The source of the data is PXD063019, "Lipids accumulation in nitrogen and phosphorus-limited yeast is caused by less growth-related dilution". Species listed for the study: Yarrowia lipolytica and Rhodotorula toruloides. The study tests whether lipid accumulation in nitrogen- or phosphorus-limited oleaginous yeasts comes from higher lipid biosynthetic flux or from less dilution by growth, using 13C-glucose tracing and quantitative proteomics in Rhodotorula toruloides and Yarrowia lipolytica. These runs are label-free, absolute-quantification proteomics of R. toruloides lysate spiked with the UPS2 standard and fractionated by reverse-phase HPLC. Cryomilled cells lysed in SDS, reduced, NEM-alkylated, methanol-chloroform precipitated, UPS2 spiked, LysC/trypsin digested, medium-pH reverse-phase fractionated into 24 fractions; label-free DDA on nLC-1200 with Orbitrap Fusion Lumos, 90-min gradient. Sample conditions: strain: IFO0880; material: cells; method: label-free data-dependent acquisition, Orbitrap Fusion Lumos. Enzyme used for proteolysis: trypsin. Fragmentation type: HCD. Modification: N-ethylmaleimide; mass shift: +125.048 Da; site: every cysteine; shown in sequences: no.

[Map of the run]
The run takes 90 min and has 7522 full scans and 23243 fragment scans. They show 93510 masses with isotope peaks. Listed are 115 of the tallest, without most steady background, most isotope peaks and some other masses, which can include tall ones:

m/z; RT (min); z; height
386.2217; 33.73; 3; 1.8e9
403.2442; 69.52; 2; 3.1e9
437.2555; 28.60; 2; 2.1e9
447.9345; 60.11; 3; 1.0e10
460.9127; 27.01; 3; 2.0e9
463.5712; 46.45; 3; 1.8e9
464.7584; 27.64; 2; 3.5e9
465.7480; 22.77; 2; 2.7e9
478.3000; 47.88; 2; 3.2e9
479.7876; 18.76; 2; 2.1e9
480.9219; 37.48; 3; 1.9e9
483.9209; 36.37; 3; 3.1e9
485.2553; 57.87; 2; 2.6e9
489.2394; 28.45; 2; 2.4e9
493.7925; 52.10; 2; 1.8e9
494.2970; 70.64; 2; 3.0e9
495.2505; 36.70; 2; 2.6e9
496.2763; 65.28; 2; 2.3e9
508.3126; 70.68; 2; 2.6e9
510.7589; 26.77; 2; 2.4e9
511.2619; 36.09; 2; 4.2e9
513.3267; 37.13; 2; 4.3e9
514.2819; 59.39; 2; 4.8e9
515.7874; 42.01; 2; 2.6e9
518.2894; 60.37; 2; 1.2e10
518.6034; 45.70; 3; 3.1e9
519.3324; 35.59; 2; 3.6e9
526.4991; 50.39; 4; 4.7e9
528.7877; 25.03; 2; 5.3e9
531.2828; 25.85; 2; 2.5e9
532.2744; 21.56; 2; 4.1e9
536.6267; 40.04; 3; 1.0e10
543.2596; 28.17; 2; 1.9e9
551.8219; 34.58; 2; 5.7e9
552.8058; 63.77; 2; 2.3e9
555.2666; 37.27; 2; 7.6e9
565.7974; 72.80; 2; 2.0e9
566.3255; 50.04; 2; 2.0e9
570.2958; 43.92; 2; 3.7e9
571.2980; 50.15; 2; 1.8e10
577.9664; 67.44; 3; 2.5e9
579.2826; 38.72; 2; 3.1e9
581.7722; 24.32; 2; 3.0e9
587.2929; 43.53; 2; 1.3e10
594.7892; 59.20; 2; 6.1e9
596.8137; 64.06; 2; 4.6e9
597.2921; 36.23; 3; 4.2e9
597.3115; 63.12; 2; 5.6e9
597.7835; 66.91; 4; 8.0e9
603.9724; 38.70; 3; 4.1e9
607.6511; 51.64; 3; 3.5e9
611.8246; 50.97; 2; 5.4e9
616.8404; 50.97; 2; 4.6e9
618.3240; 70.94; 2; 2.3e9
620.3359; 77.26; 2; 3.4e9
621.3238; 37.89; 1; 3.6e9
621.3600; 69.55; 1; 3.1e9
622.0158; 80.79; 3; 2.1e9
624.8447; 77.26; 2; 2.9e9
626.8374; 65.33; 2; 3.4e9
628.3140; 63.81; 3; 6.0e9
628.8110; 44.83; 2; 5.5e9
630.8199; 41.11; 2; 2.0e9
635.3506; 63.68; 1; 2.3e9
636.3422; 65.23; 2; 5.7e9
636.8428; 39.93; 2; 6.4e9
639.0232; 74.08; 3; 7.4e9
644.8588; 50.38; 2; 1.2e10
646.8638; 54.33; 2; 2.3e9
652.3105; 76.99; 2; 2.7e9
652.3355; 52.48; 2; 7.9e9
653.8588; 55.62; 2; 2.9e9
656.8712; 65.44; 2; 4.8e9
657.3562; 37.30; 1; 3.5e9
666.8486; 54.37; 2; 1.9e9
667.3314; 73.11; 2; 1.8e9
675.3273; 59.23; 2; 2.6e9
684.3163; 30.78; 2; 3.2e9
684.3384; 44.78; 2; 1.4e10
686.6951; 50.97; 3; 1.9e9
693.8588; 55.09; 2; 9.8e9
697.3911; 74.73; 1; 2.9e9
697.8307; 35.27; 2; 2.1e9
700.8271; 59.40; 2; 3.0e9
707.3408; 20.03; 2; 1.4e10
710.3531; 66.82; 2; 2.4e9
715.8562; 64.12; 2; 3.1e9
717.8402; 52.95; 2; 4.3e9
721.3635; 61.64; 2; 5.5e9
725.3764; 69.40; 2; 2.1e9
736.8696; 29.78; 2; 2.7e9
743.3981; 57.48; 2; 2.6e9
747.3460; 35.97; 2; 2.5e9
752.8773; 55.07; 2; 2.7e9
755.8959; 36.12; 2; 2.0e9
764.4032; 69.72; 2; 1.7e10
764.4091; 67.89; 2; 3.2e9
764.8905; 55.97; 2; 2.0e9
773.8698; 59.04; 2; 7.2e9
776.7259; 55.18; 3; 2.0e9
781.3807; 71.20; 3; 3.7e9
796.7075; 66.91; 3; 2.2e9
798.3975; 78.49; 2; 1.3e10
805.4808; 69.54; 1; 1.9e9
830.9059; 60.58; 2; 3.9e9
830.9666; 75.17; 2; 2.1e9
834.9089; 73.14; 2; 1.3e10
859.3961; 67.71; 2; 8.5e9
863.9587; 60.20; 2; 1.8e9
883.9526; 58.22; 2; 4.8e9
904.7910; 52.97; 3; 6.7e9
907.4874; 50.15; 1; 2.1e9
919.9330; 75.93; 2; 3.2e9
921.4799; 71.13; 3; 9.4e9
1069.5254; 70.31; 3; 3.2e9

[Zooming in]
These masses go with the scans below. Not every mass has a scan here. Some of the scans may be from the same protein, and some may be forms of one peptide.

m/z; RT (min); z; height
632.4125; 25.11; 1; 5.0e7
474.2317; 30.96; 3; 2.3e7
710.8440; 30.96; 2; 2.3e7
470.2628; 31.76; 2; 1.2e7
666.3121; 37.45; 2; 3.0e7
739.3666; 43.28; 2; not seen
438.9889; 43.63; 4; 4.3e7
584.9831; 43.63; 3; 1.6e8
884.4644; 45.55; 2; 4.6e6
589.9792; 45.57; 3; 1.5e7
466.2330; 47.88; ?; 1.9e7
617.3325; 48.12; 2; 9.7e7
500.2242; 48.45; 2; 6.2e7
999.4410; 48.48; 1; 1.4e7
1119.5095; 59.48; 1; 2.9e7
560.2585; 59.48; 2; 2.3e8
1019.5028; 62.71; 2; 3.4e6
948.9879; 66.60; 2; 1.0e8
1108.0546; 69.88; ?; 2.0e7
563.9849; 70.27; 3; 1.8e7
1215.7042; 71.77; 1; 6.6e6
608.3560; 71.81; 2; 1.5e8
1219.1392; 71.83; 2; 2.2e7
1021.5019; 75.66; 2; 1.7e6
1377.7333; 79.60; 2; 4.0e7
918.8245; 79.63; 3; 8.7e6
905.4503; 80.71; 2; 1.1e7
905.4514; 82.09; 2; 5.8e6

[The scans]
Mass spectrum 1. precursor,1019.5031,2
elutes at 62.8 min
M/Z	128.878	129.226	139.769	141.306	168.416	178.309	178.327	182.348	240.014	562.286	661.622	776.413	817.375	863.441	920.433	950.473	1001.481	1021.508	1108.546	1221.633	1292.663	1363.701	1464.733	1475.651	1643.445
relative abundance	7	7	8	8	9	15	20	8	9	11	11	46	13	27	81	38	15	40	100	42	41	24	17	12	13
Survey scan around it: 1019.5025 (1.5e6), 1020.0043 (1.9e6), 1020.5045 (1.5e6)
Peaks accounted for: -
Candidate sequences: no peptide assigned

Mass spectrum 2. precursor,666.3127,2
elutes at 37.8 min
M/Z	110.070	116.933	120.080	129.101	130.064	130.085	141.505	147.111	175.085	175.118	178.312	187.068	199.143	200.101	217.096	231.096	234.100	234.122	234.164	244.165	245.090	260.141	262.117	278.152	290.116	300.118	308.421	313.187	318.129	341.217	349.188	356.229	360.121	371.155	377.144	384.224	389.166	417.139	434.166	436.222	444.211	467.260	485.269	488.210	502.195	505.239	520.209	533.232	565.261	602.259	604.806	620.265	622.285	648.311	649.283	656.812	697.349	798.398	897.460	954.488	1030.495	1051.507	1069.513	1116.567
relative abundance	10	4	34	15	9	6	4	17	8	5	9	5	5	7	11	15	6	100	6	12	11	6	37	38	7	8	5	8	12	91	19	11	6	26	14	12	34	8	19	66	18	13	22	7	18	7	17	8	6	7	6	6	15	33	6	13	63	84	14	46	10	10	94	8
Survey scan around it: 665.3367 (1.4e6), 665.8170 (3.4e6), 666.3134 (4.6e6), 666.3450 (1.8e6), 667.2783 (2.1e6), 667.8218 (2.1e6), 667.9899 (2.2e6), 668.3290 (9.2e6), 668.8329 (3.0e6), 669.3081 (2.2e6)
Peaks accounted for: y1+ = 147.111; y2+ = 244.165; y3+ = 341.217; y5+ = 485.269; y7+ = 697.349; y8+ = 798.398; y9+ = 897.460; y10+ = 954.488; y11+ = 1069.513; b2+ = 262.117; b3+ = 377.144; b4+ = 434.166; b5+ = 533.232; y1-H2O+ = 129.101; y1-NH3+ = 130.085; y5-H2O+ = 467.260; y11-H2O+ = 1051.507; b2-NH3+ = 245.090; b3-NH3+ = 360.121; b4-NH3+ = 417.139; a2+ = 234.122; a5+ = 505.239; p-H2O++ = 656.812; int(TPDG) = 371.155; imm F = 120.080
Candidate sequences:
* NFDGVTPDGSPPK at M+1 (prob. 0.90)

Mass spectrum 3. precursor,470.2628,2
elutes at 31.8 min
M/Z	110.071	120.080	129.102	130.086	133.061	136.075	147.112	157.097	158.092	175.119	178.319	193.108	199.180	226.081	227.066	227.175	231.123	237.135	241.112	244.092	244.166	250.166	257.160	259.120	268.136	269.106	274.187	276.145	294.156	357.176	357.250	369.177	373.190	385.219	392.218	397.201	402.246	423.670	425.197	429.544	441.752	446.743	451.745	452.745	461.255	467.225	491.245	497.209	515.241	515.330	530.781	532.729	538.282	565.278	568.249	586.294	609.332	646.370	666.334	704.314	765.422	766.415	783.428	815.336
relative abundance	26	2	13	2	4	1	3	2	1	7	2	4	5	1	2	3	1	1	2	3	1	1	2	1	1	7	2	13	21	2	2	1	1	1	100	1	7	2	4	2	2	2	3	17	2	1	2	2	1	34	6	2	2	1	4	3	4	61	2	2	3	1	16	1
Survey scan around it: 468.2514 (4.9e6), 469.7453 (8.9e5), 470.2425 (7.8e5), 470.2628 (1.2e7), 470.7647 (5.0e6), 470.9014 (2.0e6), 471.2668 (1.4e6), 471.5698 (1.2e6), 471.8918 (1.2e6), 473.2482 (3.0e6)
Peaks accounted for: y1+ = 175.119; y2+ = 274.187; y3+ = 402.246; y4+ = 515.330; y5+ = 646.370; y6+ = 783.428; y6++ = 392.218; y7++ = 441.752; b2+ = 157.097; b3+ = 294.156; b4+ = 425.197; b5+ = 538.282; b6+ = 666.334; y1-NH3+ = 158.092; y2-NH3+ = 257.160; y3-NH3+ = 385.219; b3-H2O+ = 276.145; a2+ = 129.102; a4+ = 397.201; p-H2O++ = 461.255; int(VH) = 237.135; int(HM-CO) = 241.112; int(HM) = 269.106; int(MIQ) = 373.190; imm H = 110.071
Candidate sequences:
* GVHMIQVR (prob. 0.99)

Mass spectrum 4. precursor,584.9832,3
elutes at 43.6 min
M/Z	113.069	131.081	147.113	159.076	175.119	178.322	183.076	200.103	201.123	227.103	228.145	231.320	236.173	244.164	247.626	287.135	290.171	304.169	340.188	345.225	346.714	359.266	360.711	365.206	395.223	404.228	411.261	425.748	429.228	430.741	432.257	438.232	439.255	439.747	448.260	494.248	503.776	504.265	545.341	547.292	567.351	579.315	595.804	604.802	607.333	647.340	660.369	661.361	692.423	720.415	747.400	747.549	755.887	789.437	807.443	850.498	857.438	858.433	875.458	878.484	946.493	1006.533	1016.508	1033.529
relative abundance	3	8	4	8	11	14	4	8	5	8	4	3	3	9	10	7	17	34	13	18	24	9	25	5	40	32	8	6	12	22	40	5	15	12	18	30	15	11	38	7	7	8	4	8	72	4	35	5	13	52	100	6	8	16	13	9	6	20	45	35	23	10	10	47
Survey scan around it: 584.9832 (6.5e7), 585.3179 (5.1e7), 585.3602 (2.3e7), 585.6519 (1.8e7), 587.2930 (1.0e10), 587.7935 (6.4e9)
Peaks accounted for: y1+ = 175.119; y3+ = 345.225; y4+ = 432.257; y5+ = 545.341; y6+ = 660.369; y7+ = 747.400; y8+ = 875.458; y8++ = 438.232; y9+ = 946.493; y10+ = 1033.529; b2+ = 228.145; b3+ = 365.206; b4+ = 494.248; b4++ = 247.626; b5+ = 607.333; b5++ = 304.169; b6+ = 720.415; b6++ = 360.711; b7+ = 807.443; b7++ = 404.228; b8+ = 878.484; b8++ = 439.747; b9++ = 503.776; b10++ = 547.292; b11++ = 604.802; y8-NH3+ = 858.433; y8-H2O++ = 429.228; y10-NH3+ = 1016.508; b7-H2O+ = 789.437; b7-H2O++ = 395.223; b8-H2O++ = 430.741; b11-H2O++ = 595.804; a6+ = 692.423; int(SA-CO) = 131.081; int(SA) = 159.076; int(AQ) = 200.103; int(IS) = 201.123; int(SAQ) = 287.135
Candidate sequences:
* ARHELISAQSDLSGLR (prob. 0.99)

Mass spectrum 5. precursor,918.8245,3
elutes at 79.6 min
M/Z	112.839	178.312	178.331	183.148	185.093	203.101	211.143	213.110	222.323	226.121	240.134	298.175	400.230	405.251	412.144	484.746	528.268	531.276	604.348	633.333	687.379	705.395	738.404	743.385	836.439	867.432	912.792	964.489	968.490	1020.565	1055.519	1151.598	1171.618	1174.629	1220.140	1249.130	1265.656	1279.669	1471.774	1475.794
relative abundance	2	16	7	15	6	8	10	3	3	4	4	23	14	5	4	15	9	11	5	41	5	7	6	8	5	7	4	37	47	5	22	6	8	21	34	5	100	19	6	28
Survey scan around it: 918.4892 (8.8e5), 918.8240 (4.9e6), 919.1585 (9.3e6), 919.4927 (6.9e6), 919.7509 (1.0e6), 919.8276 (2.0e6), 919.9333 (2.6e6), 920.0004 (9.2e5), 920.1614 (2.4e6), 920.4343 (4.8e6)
Peaks accounted for: y3+ = 400.230; y7+ = 743.385; y9+ = 968.490; y9++ = 484.746; y10+ = 1055.519; y10++ = 528.268; y12+ = 1265.656; y12++ = 633.333; y14+ = 1475.794; y14++ = 738.404; y22++ = 1171.618; y23++ = 1220.140; b2+ = 203.101; b10+ = 1020.565; b11+ = 1151.598; b12+ = 1279.669; b2-H2O+ = 185.093; b3-H2O+ = 298.175; int(IP-CO) = 183.148; int(IP) = 211.143; int(IPPP) = 405.251; int(PPPIQA) = 604.348
Candidate sequences:
* TTIPPPIQATMQPLPLSPQGTGQPQR (prob. 0.90)

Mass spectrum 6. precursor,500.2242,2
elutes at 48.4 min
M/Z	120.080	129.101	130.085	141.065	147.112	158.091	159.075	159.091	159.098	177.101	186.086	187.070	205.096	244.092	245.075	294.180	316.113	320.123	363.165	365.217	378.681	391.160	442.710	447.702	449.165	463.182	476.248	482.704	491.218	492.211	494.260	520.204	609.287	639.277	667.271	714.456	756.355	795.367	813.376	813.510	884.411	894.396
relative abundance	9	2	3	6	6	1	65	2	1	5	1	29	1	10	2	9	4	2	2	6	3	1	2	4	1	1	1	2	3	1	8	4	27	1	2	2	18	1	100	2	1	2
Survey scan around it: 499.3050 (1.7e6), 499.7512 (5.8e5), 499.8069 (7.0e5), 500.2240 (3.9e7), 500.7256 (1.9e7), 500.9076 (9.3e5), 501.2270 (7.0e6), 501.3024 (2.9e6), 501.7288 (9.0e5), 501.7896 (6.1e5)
Peaks accounted for: y1+ = 147.112; y2+ = 294.180; y3+ = 365.217; y4+ = 494.260; y5+ = 609.287; y6+ = 756.355; y6++ = 378.681; y7+ = 813.376; y8+ = 884.411; y8++ = 442.710; b2+ = 187.070; b3+ = 244.092; b4+ = 391.160; y1-H2O+ = 129.101; y1-NH3+ = 130.085; y4-H2O+ = 476.248; y7-H2O+ = 795.367; a2+ = 159.075; a4+ = 363.165; p-H2O++ = 491.218; int(GF-CO) = 177.101; int(GF) = 205.096; int(DE) = 245.075; int(DEA) = 316.113; int(GFD) = 320.123; int(GFDE) = 449.165; int(FDEA) = 463.182; imm F = 120.080
Candidate sequences:
* DAGFDEAFK (prob. 0.99)

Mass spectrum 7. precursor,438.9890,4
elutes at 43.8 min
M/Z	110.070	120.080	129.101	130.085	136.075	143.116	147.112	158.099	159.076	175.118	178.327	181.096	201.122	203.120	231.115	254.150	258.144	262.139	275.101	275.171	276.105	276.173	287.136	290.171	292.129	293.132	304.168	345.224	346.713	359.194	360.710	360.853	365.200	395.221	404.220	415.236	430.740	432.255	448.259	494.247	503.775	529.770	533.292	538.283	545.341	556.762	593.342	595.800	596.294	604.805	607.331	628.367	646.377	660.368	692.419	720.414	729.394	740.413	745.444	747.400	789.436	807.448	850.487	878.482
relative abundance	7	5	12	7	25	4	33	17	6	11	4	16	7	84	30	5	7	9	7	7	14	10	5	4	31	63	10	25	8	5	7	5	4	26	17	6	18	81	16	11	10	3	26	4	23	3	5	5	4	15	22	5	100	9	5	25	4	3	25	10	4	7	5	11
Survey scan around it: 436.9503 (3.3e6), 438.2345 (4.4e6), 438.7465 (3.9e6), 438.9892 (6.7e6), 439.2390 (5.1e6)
Same neutral mass as scan 4, at another charge and at about the same time. Recurring here: that scan's b9++, b11++, y1+, y3+, y4+, y5+, y6+ and y7+.
Peaks accounted for: y1+ = 175.118; y3+ = 345.224; y4+ = 432.255; y5+ = 545.341; y6+ = 660.368; y7+ = 747.400; b3+ = 365.200; b4+ = 494.247; b5+ = 607.331; b5++ = 304.168; b6+ = 720.414; b6++ = 360.710; b7+ = 807.448; b8+ = 878.482; b9++ = 503.775; b11++ = 604.805; y7-H2O+ = 729.394; b7-H2O+ = 789.436; b7-H2O++ = 395.221; b8-H2O++ = 430.740; b10-H2O++ = 538.283; b11-H2O++ = 595.800; b11-NH3++ = 596.294; a6+ = 692.419; a8+ = 850.487; int(LSG) = 258.144; int(SAQ) = 287.136; imm H = 110.070
Candidate sequences:
* ARHELISAQSDLSGLR (prob. 0.99)

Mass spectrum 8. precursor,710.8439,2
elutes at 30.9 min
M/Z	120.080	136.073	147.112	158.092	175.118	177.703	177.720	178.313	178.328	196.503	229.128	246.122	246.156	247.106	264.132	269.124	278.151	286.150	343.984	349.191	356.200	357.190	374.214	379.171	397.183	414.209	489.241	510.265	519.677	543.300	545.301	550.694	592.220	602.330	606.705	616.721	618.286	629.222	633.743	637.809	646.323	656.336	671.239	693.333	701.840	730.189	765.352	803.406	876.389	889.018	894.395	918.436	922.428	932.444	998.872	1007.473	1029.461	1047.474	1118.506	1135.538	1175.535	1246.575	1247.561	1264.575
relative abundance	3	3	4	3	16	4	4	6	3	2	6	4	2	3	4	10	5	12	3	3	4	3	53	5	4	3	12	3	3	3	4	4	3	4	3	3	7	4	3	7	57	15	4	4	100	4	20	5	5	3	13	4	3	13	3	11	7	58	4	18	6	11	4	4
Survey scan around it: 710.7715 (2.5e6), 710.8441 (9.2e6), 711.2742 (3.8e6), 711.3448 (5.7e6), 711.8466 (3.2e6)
Peaks accounted for: y1+ = 175.118; y2+ = 246.156; y3+ = 374.214; y4+ = 489.241; y5+ = 618.286; y6+ = 765.352; y7+ = 894.395; y8+ = 1007.473; y9+ = 1135.538; y10++ = 646.323; b2+ = 286.150; b3+ = 414.209; b5+ = 656.336; b6+ = 803.406; b7+ = 932.444; b8+ = 1047.474; b9+ = 1175.535; b10+ = 1246.575; y1-NH3+ = 158.092; y2-NH3+ = 229.128; y3-NH3+ = 357.190; y7-H2O+ = 876.389; y9-NH3+ = 1118.506; y10-NH3++ = 637.809; b2-NH3+ = 269.124; b3-NH3+ = 397.183; b4-NH3+ = 510.265; b8-H2O+ = 1029.461; p-H2O++ = 701.840; imm F = 120.080
Candidate sequences:
* ERQLEFEDQAR (prob. 0.99)

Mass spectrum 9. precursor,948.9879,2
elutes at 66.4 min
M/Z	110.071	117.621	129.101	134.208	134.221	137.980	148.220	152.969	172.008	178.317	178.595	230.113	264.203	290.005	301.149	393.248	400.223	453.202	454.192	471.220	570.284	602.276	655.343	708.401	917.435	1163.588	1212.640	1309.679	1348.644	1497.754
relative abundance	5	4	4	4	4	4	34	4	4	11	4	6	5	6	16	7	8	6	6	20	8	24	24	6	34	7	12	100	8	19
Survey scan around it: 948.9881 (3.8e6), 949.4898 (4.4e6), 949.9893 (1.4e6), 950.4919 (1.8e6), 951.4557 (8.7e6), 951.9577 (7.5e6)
Peaks accounted for: y6+ = 602.276; y9+ = 917.435; y12+ = 1212.640; y13+ = 1309.679; y13++ = 655.343; y15+ = 1497.754; b3+ = 230.113; b4+ = 301.149; b5+ = 400.223; y1-H2O+ = 129.101; b7-H2O+ = 570.284; int(PPVV) = 393.248
Candidate sequences:
* SAAAVSTPPVVPAFPGDADK (prob. 0.90)

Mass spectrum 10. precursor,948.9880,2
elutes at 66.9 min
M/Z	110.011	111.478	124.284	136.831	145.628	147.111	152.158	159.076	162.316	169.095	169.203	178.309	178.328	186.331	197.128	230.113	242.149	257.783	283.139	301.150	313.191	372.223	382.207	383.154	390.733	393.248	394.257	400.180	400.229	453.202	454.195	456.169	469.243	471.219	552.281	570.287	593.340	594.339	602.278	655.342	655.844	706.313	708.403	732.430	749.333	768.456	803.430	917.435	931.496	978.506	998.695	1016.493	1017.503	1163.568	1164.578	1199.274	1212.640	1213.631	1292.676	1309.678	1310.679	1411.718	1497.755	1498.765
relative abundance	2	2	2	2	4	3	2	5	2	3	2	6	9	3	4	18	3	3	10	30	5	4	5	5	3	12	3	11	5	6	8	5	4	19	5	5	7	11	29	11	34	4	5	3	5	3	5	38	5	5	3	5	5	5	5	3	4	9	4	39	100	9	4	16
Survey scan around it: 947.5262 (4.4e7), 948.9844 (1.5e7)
Same precursor as scan 9 and at about the same time. Shared peaks include that scan's b3+, b4+, y6+, y9+, y13+, y13++ and y15+.
Peaks accounted for: y1+ = 147.111; y6+ = 602.278; y9+ = 917.435; y10+ = 1016.493; y13+ = 1309.678; y13++ = 655.342; y15+ = 1497.755; b2+ = 159.076; b3+ = 230.113; b4+ = 301.150; b4-H2O+ = 283.139; b5-H2O+ = 382.207; b6-H2O+ = 469.243; b7-H2O+ = 570.287; int(AAV) = 242.149; int(PPVV) = 393.248; int(PGDAD) = 456.169; y10+ iso1 = 1017.503
Candidate sequences:
* SAAAVSTPPVVPAFPGDADK (prob. 0.99)

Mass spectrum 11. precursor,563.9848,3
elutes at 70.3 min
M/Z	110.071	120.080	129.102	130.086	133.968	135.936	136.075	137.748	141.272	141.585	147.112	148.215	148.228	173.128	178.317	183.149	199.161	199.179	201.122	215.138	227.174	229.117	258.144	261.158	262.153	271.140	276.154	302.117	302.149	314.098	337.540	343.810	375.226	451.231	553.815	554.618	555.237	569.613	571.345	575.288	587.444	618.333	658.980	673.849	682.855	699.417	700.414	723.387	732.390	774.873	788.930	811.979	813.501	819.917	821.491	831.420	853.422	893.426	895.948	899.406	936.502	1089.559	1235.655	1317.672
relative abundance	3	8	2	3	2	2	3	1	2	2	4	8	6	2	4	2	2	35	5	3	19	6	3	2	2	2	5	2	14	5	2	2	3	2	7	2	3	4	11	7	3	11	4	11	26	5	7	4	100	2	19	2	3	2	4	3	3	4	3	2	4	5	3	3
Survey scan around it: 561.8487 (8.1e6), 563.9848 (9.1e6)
Peaks accounted for: y1+ = 147.112; y2+ = 276.154; y3+ = 375.226; y5+ = 571.345; y7+ = 821.491; y8+ = 936.502; y10++ = 553.815; y11+ = 1235.655; y11++ = 618.333; y12++ = 682.855; y13++ = 732.390; y14++ = 788.930; b2+ = 227.174; y1-H2O+ = 129.102; y1-NH3+ = 130.086; y2-H2O+ = 258.144; y12-H2O++ = 673.849; y13-H2O++ = 723.387; a2+ = 199.179; int(VE-CO) = 201.122; int(VE) = 229.117; imm H = 110.071
Candidate sequences:
* LLVEEGLN[+0.9840]HLPVVEK (prob. 0.98)

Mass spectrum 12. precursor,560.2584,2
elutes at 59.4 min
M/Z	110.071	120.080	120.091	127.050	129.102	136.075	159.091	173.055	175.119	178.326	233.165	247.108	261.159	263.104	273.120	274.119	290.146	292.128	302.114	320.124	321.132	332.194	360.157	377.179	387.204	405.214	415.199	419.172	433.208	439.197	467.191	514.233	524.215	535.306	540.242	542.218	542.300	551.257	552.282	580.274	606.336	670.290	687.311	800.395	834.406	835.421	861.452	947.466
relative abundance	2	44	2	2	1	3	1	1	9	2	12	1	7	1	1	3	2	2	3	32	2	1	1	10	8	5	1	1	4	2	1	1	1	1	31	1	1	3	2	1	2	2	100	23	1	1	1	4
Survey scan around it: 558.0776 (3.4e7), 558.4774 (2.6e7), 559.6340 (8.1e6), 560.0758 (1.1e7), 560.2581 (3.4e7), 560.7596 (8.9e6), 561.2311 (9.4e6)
Peaks accounted for: y1+ = 175.119; y2+ = 290.146; y3+ = 377.179; y4+ = 540.242; y5+ = 687.311; y6+ = 800.395; y7+ = 947.466; b2+ = 173.055; b3+ = 320.124; b4+ = 433.208; b5+ = 580.274; y2-NH3+ = 273.120; y5-NH3+ = 670.290; b3-H2O+ = 302.114; b4-H2O+ = 415.199; a3+ = 292.128; a4+ = 405.214; a5+ = 552.282; p-H2O++ = 551.257; int(FI-CO) = 233.165; int(FI) = 261.159; int(DF) = 263.104; imm F = 120.080; imm Y = 136.075
Candidate sequences:
* GDFIFYSDR (prob. 0.99)

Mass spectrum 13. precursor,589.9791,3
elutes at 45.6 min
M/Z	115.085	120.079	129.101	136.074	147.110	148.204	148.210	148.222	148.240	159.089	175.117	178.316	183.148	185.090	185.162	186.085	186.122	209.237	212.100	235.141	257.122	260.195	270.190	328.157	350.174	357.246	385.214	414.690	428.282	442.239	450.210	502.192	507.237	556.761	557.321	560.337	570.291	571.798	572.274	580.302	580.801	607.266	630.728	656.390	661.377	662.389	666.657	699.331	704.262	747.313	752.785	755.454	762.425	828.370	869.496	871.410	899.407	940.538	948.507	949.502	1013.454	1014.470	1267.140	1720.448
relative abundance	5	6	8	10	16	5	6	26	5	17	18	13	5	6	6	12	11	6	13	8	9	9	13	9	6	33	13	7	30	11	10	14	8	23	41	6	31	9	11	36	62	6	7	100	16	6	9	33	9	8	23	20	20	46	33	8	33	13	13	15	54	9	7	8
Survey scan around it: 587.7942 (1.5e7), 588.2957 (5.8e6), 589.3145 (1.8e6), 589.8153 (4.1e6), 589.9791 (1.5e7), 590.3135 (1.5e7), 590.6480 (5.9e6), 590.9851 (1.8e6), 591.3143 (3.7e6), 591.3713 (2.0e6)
Peaks accounted for: y1+ = 147.110; y2+ = 260.195; y3+ = 357.246; y4+ = 428.282; y5+ = 557.321; y6+ = 656.390; y7+ = 755.454; y8+ = 869.496; y9+ = 940.538; b2+ = 270.190; b3+ = 385.214; b4+ = 442.239; b5+ = 570.291; b6+ = 699.331; b6++ = 350.174; b7+ = 828.370; b7++ = 414.690; b8+ = 899.407; b8++ = 450.210; b9+ = 1013.454; b9++ = 507.237; b10++ = 556.761; y1-H2O+ = 129.101; a8+ = 871.410; int(GQ) = 186.085
Candidate sequences:
* RLN[+0.9840]GQEEANVVEAPIK (prob. 0.99)

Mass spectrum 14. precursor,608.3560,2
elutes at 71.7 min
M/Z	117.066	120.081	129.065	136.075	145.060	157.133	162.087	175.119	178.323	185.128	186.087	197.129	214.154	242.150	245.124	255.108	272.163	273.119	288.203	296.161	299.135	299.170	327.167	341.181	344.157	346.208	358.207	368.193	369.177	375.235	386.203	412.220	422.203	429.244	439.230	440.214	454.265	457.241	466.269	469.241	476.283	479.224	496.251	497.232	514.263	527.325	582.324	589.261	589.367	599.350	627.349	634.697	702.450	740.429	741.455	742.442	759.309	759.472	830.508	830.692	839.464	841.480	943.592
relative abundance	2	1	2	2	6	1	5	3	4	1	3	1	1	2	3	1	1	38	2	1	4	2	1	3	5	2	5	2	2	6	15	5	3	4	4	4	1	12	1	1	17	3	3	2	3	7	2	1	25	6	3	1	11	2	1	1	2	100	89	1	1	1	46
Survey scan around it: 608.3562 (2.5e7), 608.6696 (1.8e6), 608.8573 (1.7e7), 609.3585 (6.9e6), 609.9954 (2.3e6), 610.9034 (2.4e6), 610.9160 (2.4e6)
Peaks accounted for: y1+ = 175.119; y2+ = 288.203; y3+ = 375.235; y4+ = 476.283; y5+ = 589.367; y6+ = 702.450; y7+ = 759.472; y8+ = 830.508; y9+ = 943.592; b2+ = 145.060; b3+ = 273.119; b4+ = 386.203; b5+ = 457.241; b6+ = 514.263; b7+ = 627.349; b8+ = 740.429; b9+ = 841.480; y3-NH3+ = 358.207; y7-H2O+ = 741.455; y7-NH3+ = 742.442; y10-H2O++ = 527.325; b3-H2O+ = 255.108; b4-H2O+ = 368.193; b4-NH3+ = 369.177; b5-H2O+ = 439.230; b5-NH3+ = 440.214; b6-H2O+ = 496.251; b6-NH3+ = 497.232; a2+ = 117.066; a3+ = 245.124; a5+ = 429.244; p-H2O++ = 599.350; int(AG) = 129.065; int(LA-CO) = 157.133; int(LA) = 185.128; int(GQ) = 186.087; int(QL-CO) = 214.154; int(QL) = 242.150; int(GQL) = 299.170
Candidate sequences:
* SGQLAGLLTSIR (prob. 0.99)

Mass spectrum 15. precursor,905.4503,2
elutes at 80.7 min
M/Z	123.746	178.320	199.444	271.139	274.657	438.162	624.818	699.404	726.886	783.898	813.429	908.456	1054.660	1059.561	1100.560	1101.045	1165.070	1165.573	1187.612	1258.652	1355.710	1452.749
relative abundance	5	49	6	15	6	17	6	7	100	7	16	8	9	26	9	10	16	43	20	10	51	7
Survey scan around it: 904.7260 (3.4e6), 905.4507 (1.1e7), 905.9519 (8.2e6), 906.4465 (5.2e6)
Peaks accounted for: y6+ = 813.429; y8+ = 1059.561; y9+ = 1187.612; y10+ = 1258.652; y11+ = 1355.710; y12+ = 1452.749; y12++ = 726.886; y13++ = 783.898; b5-NH3+ = 438.162
Candidate sequences:
* AGDNPPAQFVCPISLR (prob. 0.90)

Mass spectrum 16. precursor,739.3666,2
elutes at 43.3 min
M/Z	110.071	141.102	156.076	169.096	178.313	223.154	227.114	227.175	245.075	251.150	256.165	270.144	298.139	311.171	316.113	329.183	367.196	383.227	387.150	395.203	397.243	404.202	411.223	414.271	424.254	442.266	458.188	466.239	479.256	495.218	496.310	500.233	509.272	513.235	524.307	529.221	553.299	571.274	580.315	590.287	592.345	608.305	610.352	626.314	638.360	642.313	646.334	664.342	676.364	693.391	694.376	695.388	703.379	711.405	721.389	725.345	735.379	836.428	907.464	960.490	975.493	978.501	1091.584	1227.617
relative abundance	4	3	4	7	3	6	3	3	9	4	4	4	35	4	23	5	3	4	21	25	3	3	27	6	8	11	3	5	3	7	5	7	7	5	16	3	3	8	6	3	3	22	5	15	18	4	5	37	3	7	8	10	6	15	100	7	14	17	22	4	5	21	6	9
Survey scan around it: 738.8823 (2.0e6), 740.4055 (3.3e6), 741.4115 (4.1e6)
Peaks accounted for: y1+ = 156.076; y2+ = 227.114; y4+ = 395.203; y5+ = 466.239; y7+ = 664.342; y8+ = 735.379; y9+ = 836.428; y10+ = 907.464; y11+ = 978.501; y12+ = 1091.584; b2+ = 245.075; b3+ = 316.113; b4+ = 387.150; b5+ = 500.233; b6+ = 571.274; b7+ = 642.313; y7-H2O+ = 646.334; y11-H2O+ = 960.490; b8-H2O+ = 725.345; int(AAL) = 256.165; int(TAP) = 270.144; int(APAA) = 311.171; int(PTAP) = 367.196; int(PTAPAA) = 509.272; imm H = 110.071
Candidate sequences:
* DEAALAATAPTAPAAH (prob. 0.99)

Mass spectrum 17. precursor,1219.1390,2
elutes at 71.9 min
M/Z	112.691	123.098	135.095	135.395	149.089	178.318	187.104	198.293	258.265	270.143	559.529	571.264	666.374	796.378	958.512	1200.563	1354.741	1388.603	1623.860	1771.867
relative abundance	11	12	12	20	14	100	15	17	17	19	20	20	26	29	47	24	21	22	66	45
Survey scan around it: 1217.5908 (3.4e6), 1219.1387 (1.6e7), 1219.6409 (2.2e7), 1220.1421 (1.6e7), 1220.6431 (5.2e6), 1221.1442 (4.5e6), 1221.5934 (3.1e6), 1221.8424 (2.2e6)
Against scan 16, this peptide measures about 959.54 Da heavier. Shared peaks include scan 16's b6+. Moved by the same mass: scan 16's y4+ to 1354.741 (y15+ here), y7+ to 1623.860 (y18+ here).
Peaks accounted for: y2+ = 187.104; y7+ = 666.374; y15+ = 1354.741; y18+ = 1623.860; b6+ = 571.264; b20+ = 1771.867; y3-H2O+ = 270.143; b9-H2O+ = 796.378
Candidate sequences:
* DEAALAATAPTAPAAHAAAVPLPATPA (prob. 0.60)

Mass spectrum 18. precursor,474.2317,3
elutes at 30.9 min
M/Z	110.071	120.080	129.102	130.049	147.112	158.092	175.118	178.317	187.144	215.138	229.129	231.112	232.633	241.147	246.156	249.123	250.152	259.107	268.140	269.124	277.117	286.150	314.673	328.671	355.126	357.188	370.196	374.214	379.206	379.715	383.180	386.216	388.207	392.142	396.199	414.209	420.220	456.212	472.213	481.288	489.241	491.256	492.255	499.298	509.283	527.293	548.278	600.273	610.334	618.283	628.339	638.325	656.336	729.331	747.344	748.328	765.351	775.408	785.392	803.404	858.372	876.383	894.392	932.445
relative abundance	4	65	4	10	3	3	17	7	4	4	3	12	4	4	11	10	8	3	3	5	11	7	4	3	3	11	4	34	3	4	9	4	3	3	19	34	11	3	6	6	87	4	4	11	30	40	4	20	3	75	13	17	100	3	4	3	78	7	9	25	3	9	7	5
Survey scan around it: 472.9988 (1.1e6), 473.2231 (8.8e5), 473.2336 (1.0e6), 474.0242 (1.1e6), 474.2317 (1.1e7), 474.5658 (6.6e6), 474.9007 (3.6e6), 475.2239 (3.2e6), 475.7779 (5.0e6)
Same neutral mass as scan 8, at another charge and at about the same time. Recurring here: that scan's b7+, y1+, y2+, y3+, y4+, y5+, y6+ and y7+.
Peaks accounted for: y1+ = 175.118; y2+ = 246.156; y3+ = 374.214; y4+ = 489.241; y5+ = 618.283; y6+ = 765.351; y6++ = 383.180; y7+ = 894.392; b2+ = 286.150; b3+ = 414.209; b4+ = 527.293; b5+ = 656.336; b5++ = 328.671; b6+ = 803.404; b7+ = 932.445; y1-NH3+ = 158.092; y2-NH3+ = 229.129; y3-NH3+ = 357.188; y4-NH3+ = 472.213; y5-H2O+ = 600.273; y6-H2O+ = 747.344; y6-NH3+ = 748.328; y7-H2O+ = 876.383; b2-H2O+ = 268.140; b2-NH3+ = 269.124; b3-H2O+ = 396.199; b4-H2O+ = 509.283; b5-H2O+ = 638.325; b6-H2O+ = 785.392; a3+ = 386.216; a4+ = 499.298; a5+ = 628.339; a6+ = 775.408; int(EF-CO) = 249.123; int(EF-H2O) = 259.107; int(EF) = 277.117; int(FED) = 392.142; imm F = 120.080
Candidate sequences:
* ERQLEFEDQAR (prob. 0.99)

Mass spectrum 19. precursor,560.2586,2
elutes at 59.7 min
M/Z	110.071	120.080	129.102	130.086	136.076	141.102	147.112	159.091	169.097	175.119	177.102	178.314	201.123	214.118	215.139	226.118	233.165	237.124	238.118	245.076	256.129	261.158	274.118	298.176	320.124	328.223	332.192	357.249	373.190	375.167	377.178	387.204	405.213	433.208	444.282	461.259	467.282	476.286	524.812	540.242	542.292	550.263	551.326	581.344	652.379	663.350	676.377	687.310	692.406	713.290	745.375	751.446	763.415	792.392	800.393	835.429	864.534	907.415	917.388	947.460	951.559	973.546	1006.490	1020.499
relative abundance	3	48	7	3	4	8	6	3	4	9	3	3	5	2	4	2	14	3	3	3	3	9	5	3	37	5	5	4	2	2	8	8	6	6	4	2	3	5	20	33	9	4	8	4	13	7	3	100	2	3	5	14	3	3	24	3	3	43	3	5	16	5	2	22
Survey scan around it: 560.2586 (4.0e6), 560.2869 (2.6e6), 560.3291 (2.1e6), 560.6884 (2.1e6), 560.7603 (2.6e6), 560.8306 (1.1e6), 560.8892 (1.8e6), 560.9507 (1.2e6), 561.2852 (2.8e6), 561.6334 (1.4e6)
The same precursor as scan 12 and at about the same time. Recurring here: scan 12's b3+, b4+, y1+, y3+, y4+, y5+, y6+ and y7+.
Peaks accounted for: y1+ = 175.119; y3+ = 377.178; y4+ = 540.242; y5+ = 687.310; y6+ = 800.393; y7+ = 947.460; b3+ = 320.124; b4+ = 433.208; a4+ = 405.213; int(FI-CO) = 233.165; int(FI) = 261.158; imm F = 120.080; imm Y = 136.076
Candidate sequences:
* GDFIFYSDR (prob. 0.99)

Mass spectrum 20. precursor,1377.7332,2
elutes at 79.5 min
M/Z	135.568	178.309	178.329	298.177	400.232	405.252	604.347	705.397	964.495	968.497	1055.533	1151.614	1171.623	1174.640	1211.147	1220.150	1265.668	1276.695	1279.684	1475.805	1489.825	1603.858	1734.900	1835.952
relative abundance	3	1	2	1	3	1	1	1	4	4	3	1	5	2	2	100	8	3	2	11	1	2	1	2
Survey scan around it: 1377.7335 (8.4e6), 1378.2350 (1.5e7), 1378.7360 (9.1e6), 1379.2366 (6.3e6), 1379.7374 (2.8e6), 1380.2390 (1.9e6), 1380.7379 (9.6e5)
Same neutral mass as scan 5, at another charge and at about the same time. The peaks in common include scan 5's b12+, y3+, y9+, y10+, y12+, y14+, y22++ and y23++.
Peaks accounted for: y3+ = 400.232; y9+ = 968.497; y10+ = 1055.533; y12+ = 1265.668; y14+ = 1475.805; y15+ = 1603.858; y16+ = 1734.900; y17+ = 1835.952; y22++ = 1171.623; y23++ = 1220.150; y24++ = 1276.695; b11+ = 1151.614; b12+ = 1279.684; b14+ = 1489.825; y23-H2O++ = 1211.147; b3-H2O+ = 298.177; int(IPPP) = 405.252; int(PPPIQA) = 604.347
Candidate sequences:
* TTIPPPIQATMQPLPLSPQGTGQPQR (prob. 0.90)

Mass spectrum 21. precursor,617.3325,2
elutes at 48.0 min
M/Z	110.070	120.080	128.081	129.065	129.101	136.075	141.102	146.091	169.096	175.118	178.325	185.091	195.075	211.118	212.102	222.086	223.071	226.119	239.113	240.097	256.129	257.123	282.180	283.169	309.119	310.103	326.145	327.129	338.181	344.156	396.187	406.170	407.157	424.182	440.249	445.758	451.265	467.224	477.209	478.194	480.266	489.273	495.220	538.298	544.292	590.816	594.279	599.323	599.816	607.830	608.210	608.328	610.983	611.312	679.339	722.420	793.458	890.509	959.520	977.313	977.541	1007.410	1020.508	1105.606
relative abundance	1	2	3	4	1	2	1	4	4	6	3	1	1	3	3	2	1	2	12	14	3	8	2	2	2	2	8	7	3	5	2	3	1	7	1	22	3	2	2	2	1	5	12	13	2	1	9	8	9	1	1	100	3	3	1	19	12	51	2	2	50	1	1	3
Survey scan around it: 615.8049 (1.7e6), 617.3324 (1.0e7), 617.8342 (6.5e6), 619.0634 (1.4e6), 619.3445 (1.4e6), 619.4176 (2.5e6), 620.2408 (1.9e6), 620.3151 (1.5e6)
Peaks accounted for: y1+ = 175.118; y2+ = 338.181; y3+ = 451.265; y4+ = 538.298; y6+ = 722.420; y7+ = 793.458; y8+ = 890.509; y8++ = 445.758; y9+ = 977.541; y9++ = 489.273; y10+ = 1105.606; b2+ = 257.123; b3+ = 344.156; y9-H2O++ = 480.266; y10-H2O++ = 544.292; b2-H2O+ = 239.113; b2-NH3+ = 240.097; b3-H2O+ = 326.145; b3-NH3+ = 327.129; b4-NH3+ = 424.182; b5-NH3+ = 495.220; b7-NH3+ = 679.339; p-H2O++ = 608.328; int(PA-CO) = 141.102; int(PA) = 169.096; int(SP) = 185.091; int(SPA) = 256.129; int(PAI) = 282.180; int(PAIAS) = 440.249; imm Y = 136.075
Candidate sequences:
* QQSPAIASLYR (prob. 0.99)

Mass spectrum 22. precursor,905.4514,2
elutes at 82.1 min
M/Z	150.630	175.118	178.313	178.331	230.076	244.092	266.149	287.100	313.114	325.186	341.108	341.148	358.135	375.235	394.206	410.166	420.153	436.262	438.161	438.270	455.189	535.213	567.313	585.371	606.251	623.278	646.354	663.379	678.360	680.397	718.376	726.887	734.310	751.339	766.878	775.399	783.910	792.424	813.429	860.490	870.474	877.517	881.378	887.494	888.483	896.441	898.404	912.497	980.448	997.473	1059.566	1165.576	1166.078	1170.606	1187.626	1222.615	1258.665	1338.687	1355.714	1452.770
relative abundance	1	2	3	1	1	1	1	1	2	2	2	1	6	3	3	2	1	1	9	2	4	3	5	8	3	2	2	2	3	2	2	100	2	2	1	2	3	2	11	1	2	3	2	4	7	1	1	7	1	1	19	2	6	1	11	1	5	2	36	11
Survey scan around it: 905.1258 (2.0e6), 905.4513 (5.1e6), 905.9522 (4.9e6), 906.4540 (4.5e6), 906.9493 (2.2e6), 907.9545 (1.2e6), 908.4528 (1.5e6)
The same precursor as scan 15. Shared peaks include scan 15's y6+, y8+, y9+, y10+, y11+, y12+, y12++ and y13++.
Peaks accounted for: y1+ = 175.118; y3+ = 375.235; y5+ = 585.371; y6+ = 813.429; y7+ = 912.497; y8+ = 1059.566; y9+ = 1187.626; y10+ = 1258.665; y11+ = 1355.714; y11++ = 678.360; y12+ = 1452.770; y12++ = 726.887; y13++ = 783.910; b3+ = 244.092; b4+ = 358.135; b5+ = 455.189; b7+ = 623.278; b8+ = 751.339; b9+ = 898.404; b10+ = 997.473; y9-NH3+ = 1170.606; y11-NH3+ = 1338.687; y12-NH3++ = 718.376; y13-NH3++ = 775.399; b4-NH3+ = 341.108; b5-NH3+ = 438.161; b6-NH3+ = 535.213; b7-NH3+ = 606.251; b8-NH3+ = 734.310; b9-NH3+ = 881.378; b10-NH3+ = 980.448; p-H2O++ = 896.441; int(DN) = 230.076; int(PPA) = 266.149; int(GDN) = 287.100; int(PPAQ) = 394.206
Candidate sequences:
* AGDNPPAQFVCPISLR (prob. 0.99)

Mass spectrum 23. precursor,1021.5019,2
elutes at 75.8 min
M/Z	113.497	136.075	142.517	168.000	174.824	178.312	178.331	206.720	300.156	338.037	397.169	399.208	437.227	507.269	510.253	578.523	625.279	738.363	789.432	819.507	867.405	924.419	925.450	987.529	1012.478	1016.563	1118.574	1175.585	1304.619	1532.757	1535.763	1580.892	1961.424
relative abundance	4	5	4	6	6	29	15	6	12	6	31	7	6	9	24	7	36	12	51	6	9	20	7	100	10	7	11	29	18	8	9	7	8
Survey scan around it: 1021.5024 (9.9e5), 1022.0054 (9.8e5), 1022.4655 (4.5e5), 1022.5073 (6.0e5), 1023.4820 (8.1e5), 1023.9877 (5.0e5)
Peaks accounted for: y3+ = 399.208; y7+ = 789.432; y9+ = 987.529; y10+ = 1118.574; y11+ = 1175.585; y12+ = 1304.619; y14+ = 1532.757; b4+ = 397.169; b5+ = 510.253; b6+ = 625.279; b7+ = 738.363; b8+ = 867.405; b9+ = 924.419; b18-H2O++ = 925.450; int(ALD) = 300.156
Candidate sequences:
* [-17.0265]-QDVALDLEGMPTPPPVHSR (prob. 0.99)

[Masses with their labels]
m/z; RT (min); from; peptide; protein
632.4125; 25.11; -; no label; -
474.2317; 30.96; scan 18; ERQLEFEDQAR; BY PROTMAP: gi|472584910|gb|EMS22485.1| cytochrome c oxidase assembly protein [Rhodosporidium toruloides NP11] gi|647400955|emb|CDR46834.1| RHTO0S13e02366g1_1 [Rhodosporidium toruloides] (A0A0K3CQL9)
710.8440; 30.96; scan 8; ERQLEFEDQAR; BY PROTMAP: gi|472584910|gb|EMS22485.1| cytochrome c oxidase assembly protein [Rhodosporidium toruloides NP11] gi|647400955|emb|CDR46834.1| RHTO0S13e02366g1_1 [Rhodosporidium toruloides] (A0A0K3CQL9)
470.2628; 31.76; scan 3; GVHMIQVR; BY PROTMAP: gi|472584910|gb|EMS22485.1| cytochrome c oxidase assembly protein [Rhodosporidium toruloides NP11] gi|647400955|emb|CDR46834.1| RHTO0S13e02366g1_1 [Rhodosporidium toruloides] (A0A0K3CQL9)
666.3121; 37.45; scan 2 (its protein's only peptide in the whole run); NFDGVTPDGSPPK at M+1; BY PROTMAP: gi|342319092|gb|EGU11043.1| Ras-related GTP-binding protein C [Rhodotorula glutinis ATCC 204091] (A0A0K3CBD5) (rests on one peptide)
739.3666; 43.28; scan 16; DEAALAATAPTAPAAH; BY PROTMAP: gi|472583799|gb|EMS21423.1| epidermal growth factor receptor substrate 15 [Rhodosporidium toruloides NP11] gi|647402217|emb|CDR48498.1| RHTO0S18e01376g1_1 [Rhodosporidium toruloides] (A0A0K3CD12)
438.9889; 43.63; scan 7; ARHELISAQSDLSGLR; BY PROTMAP: gi|472583799|gb|EMS21423.1| epidermal growth factor receptor substrate 15 [Rhodosporidium toruloides NP11] gi|647402217|emb|CDR48498.1| RHTO0S18e01376g1_1 [Rhodosporidium toruloides] (A0A0K3CD12)
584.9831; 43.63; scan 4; ARHELISAQSDLSGLR; BY PROTMAP: gi|472583799|gb|EMS21423.1| epidermal growth factor receptor substrate 15 [Rhodosporidium toruloides NP11] gi|647402217|emb|CDR48498.1| RHTO0S18e01376g1_1 [Rhodosporidium toruloides] (A0A0K3CD12)
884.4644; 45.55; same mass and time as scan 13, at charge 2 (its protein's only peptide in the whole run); RLN[+0.9840]GQEEANVVEAPIK; BY PROTMAP: gi|472583907|gb|EMS21523.1| DnaJ family protein [Rhodosporidium toruloides NP11] gi|647400456|emb|CDR45934.1| RHTO0S11e06458g1_1 [Rhodosporidium toruloides] (A0A0K3CV79) (rests on one peptide)
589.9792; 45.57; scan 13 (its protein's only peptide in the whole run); RLN[+0.9840]GQEEANVVEAPIK; BY PROTMAP: gi|472583907|gb|EMS21523.1| DnaJ family protein [Rhodosporidium toruloides NP11] gi|647400456|emb|CDR45934.1| RHTO0S11e06458g1_1 [Rhodosporidium toruloides] (A0A0K3CV79) (rests on one peptide)
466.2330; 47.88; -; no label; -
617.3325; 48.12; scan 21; QQSPAIASLYR; BY PROTMAP: gi|472583580|gb|EMS21213.1| DUF602 family, zinc finger protein [Rhodosporidium toruloides NP11] gi|647396940|emb|CDR39667.1| RHTO0S04e07624g1_1 [Rhodosporidium toruloides] (A0A0K3C4C7)
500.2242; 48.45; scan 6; DAGFDEAFK; BY PROTMAP: gi|472583799|gb|EMS21423.1| epidermal growth factor receptor substrate 15 [Rhodosporidium toruloides NP11] gi|647402217|emb|CDR48498.1| RHTO0S18e01376g1_1 [Rhodosporidium toruloides] (A0A0K3CD12)
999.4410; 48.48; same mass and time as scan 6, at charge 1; DAGFDEAFK; BY PROTMAP: gi|472583799|gb|EMS21423.1| epidermal growth factor receptor substrate 15 [Rhodosporidium toruloides NP11] gi|647402217|emb|CDR48498.1| RHTO0S18e01376g1_1 [Rhodosporidium toruloides] (A0A0K3CD12)
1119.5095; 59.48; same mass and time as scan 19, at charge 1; GDFIFYSDR; uracil phosphoribosyltransferase (A0A511KDC1)
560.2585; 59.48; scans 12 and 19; GDFIFYSDR; uracil phosphoribosyltransferase (A0A511KDC1)
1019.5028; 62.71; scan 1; no label; -
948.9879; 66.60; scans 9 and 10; SAAAVSTPPVVPAFPGDADK; BY PROTMAP: gi|472583799|gb|EMS21423.1| epidermal growth factor receptor substrate 15 [Rhodosporidium toruloides NP11] gi|647402217|emb|CDR48498.1| RHTO0S18e01376g1_1 [Rhodosporidium toruloides] (A0A0K3CD12)
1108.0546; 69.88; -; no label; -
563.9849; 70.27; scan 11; LLVEEGLN[+0.9840]HLPVVEK; uracil phosphoribosyltransferase (A0A511KDC1)
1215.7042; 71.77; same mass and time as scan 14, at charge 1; SGQLAGLLTSIR; uracil phosphoribosyltransferase (A0A511KDC1)
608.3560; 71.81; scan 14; SGQLAGLLTSIR; uracil phosphoribosyltransferase (A0A511KDC1)
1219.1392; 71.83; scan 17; DEAALAATAPTAPAAHAAAVPLPATPA (uncertain); BY PROTMAP: gi|472583799|gb|EMS21423.1| epidermal growth factor receptor substrate 15 [Rhodosporidium toruloides NP11] gi|647402217|emb|CDR48498.1| RHTO0S18e01376g1_1 [Rhodosporidium toruloides] (A0A0K3CD12), if the peptide is right
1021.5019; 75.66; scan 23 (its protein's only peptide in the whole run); [-17.0265]-QDVALDLEGMPTPPPVHSR; Transcription factor (A0A0K3CEA0) (rests on one peptide)
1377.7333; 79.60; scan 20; TTIPPPIQATMQPLPLSPQGTGQPQR; BY PROTMAP: gi|472583799|gb|EMS21423.1| epidermal growth factor receptor substrate 15 [Rhodosporidium toruloides NP11] gi|647402217|emb|CDR48498.1| RHTO0S18e01376g1_1 [Rhodosporidium toruloides] (A0A0K3CD12)
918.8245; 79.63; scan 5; TTIPPPIQATMQPLPLSPQGTGQPQR; BY PROTMAP: gi|472583799|gb|EMS21423.1| epidermal growth factor receptor substrate 15 [Rhodosporidium toruloides NP11] gi|647402217|emb|CDR48498.1| RHTO0S18e01376g1_1 [Rhodosporidium toruloides] (A0A0K3CD12)
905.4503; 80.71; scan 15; AGDNPPAQFVCPISLR; BY PROTMAP: gi|472583580|gb|EMS21213.1| DUF602 family, zinc finger protein [Rhodosporidium toruloides NP11] gi|647396940|emb|CDR39667.1| RHTO0S04e07624g1_1 [Rhodosporidium toruloides] (A0A0K3C4C7)
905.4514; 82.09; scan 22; AGDNPPAQFVCPISLR; BY PROTMAP: gi|472583580|gb|EMS21213.1| DUF602 family, zinc finger protein [Rhodosporidium toruloides NP11] gi|647396940|emb|CDR39667.1| RHTO0S04e07624g1_1 [Rhodosporidium toruloides] (A0A0K3C4C7)

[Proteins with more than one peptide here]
- Scans 3, 8 and 18: 2 peptides of BY PROTMAP: gi|472584910|gb|EMS22485.1| cytochrome c oxidase assembly protein [Rhodosporidium toruloides NP11] gi|647400955|emb|CDR46834.1| RHTO0S13e02366g1_1 [Rhodosporidium toruloides] (FGENESH: predicted gene_16.155, A0A0K3CQL9). These scans cover residues 22-29 and 53-63 of its 104 residues.
- Scans 4, 5, 6, 7, 9, 10, 16 and 20: 5 peptides of BY PROTMAP: gi|472583799|gb|EMS21423.1| epidermal growth factor receptor substrate 15 [Rhodosporidium toruloides NP11] gi|647402217|emb|CDR48498.1| RHTO0S18e01376g1_1 [Rhodosporidium toruloides] (FGENESH: predicted gene_4.77, A0A0K3CD12). These scans cover residues 446-471, 618-633, 729-744, 987-995 and 1187-1206 of its 1438 residues. Scan 17 may belong here too.
- Scans 11, 12, 14 and 19: 3 peptides of uracil phosphoribosyltransferase (Rt10032_c05g2309, A0A511KDC1). These scans cover residues 25-36, 43-51 and 55-69 of its 227 residues.
- Scans 15, 21 and 22: 2 peptides of BY PROTMAP: gi|472583580|gb|EMS21213.1| DUF602 family, zinc finger protein [Rhodosporidium toruloides NP11] gi|647396940|emb|CDR39667.1| RHTO0S04e07624g1_1 [Rhodosporidium toruloides] (FGENESH: predicted gene_1.305, A0A0K3C4C7). These scans cover residues 116-131 and 292-302 of its 327 residues.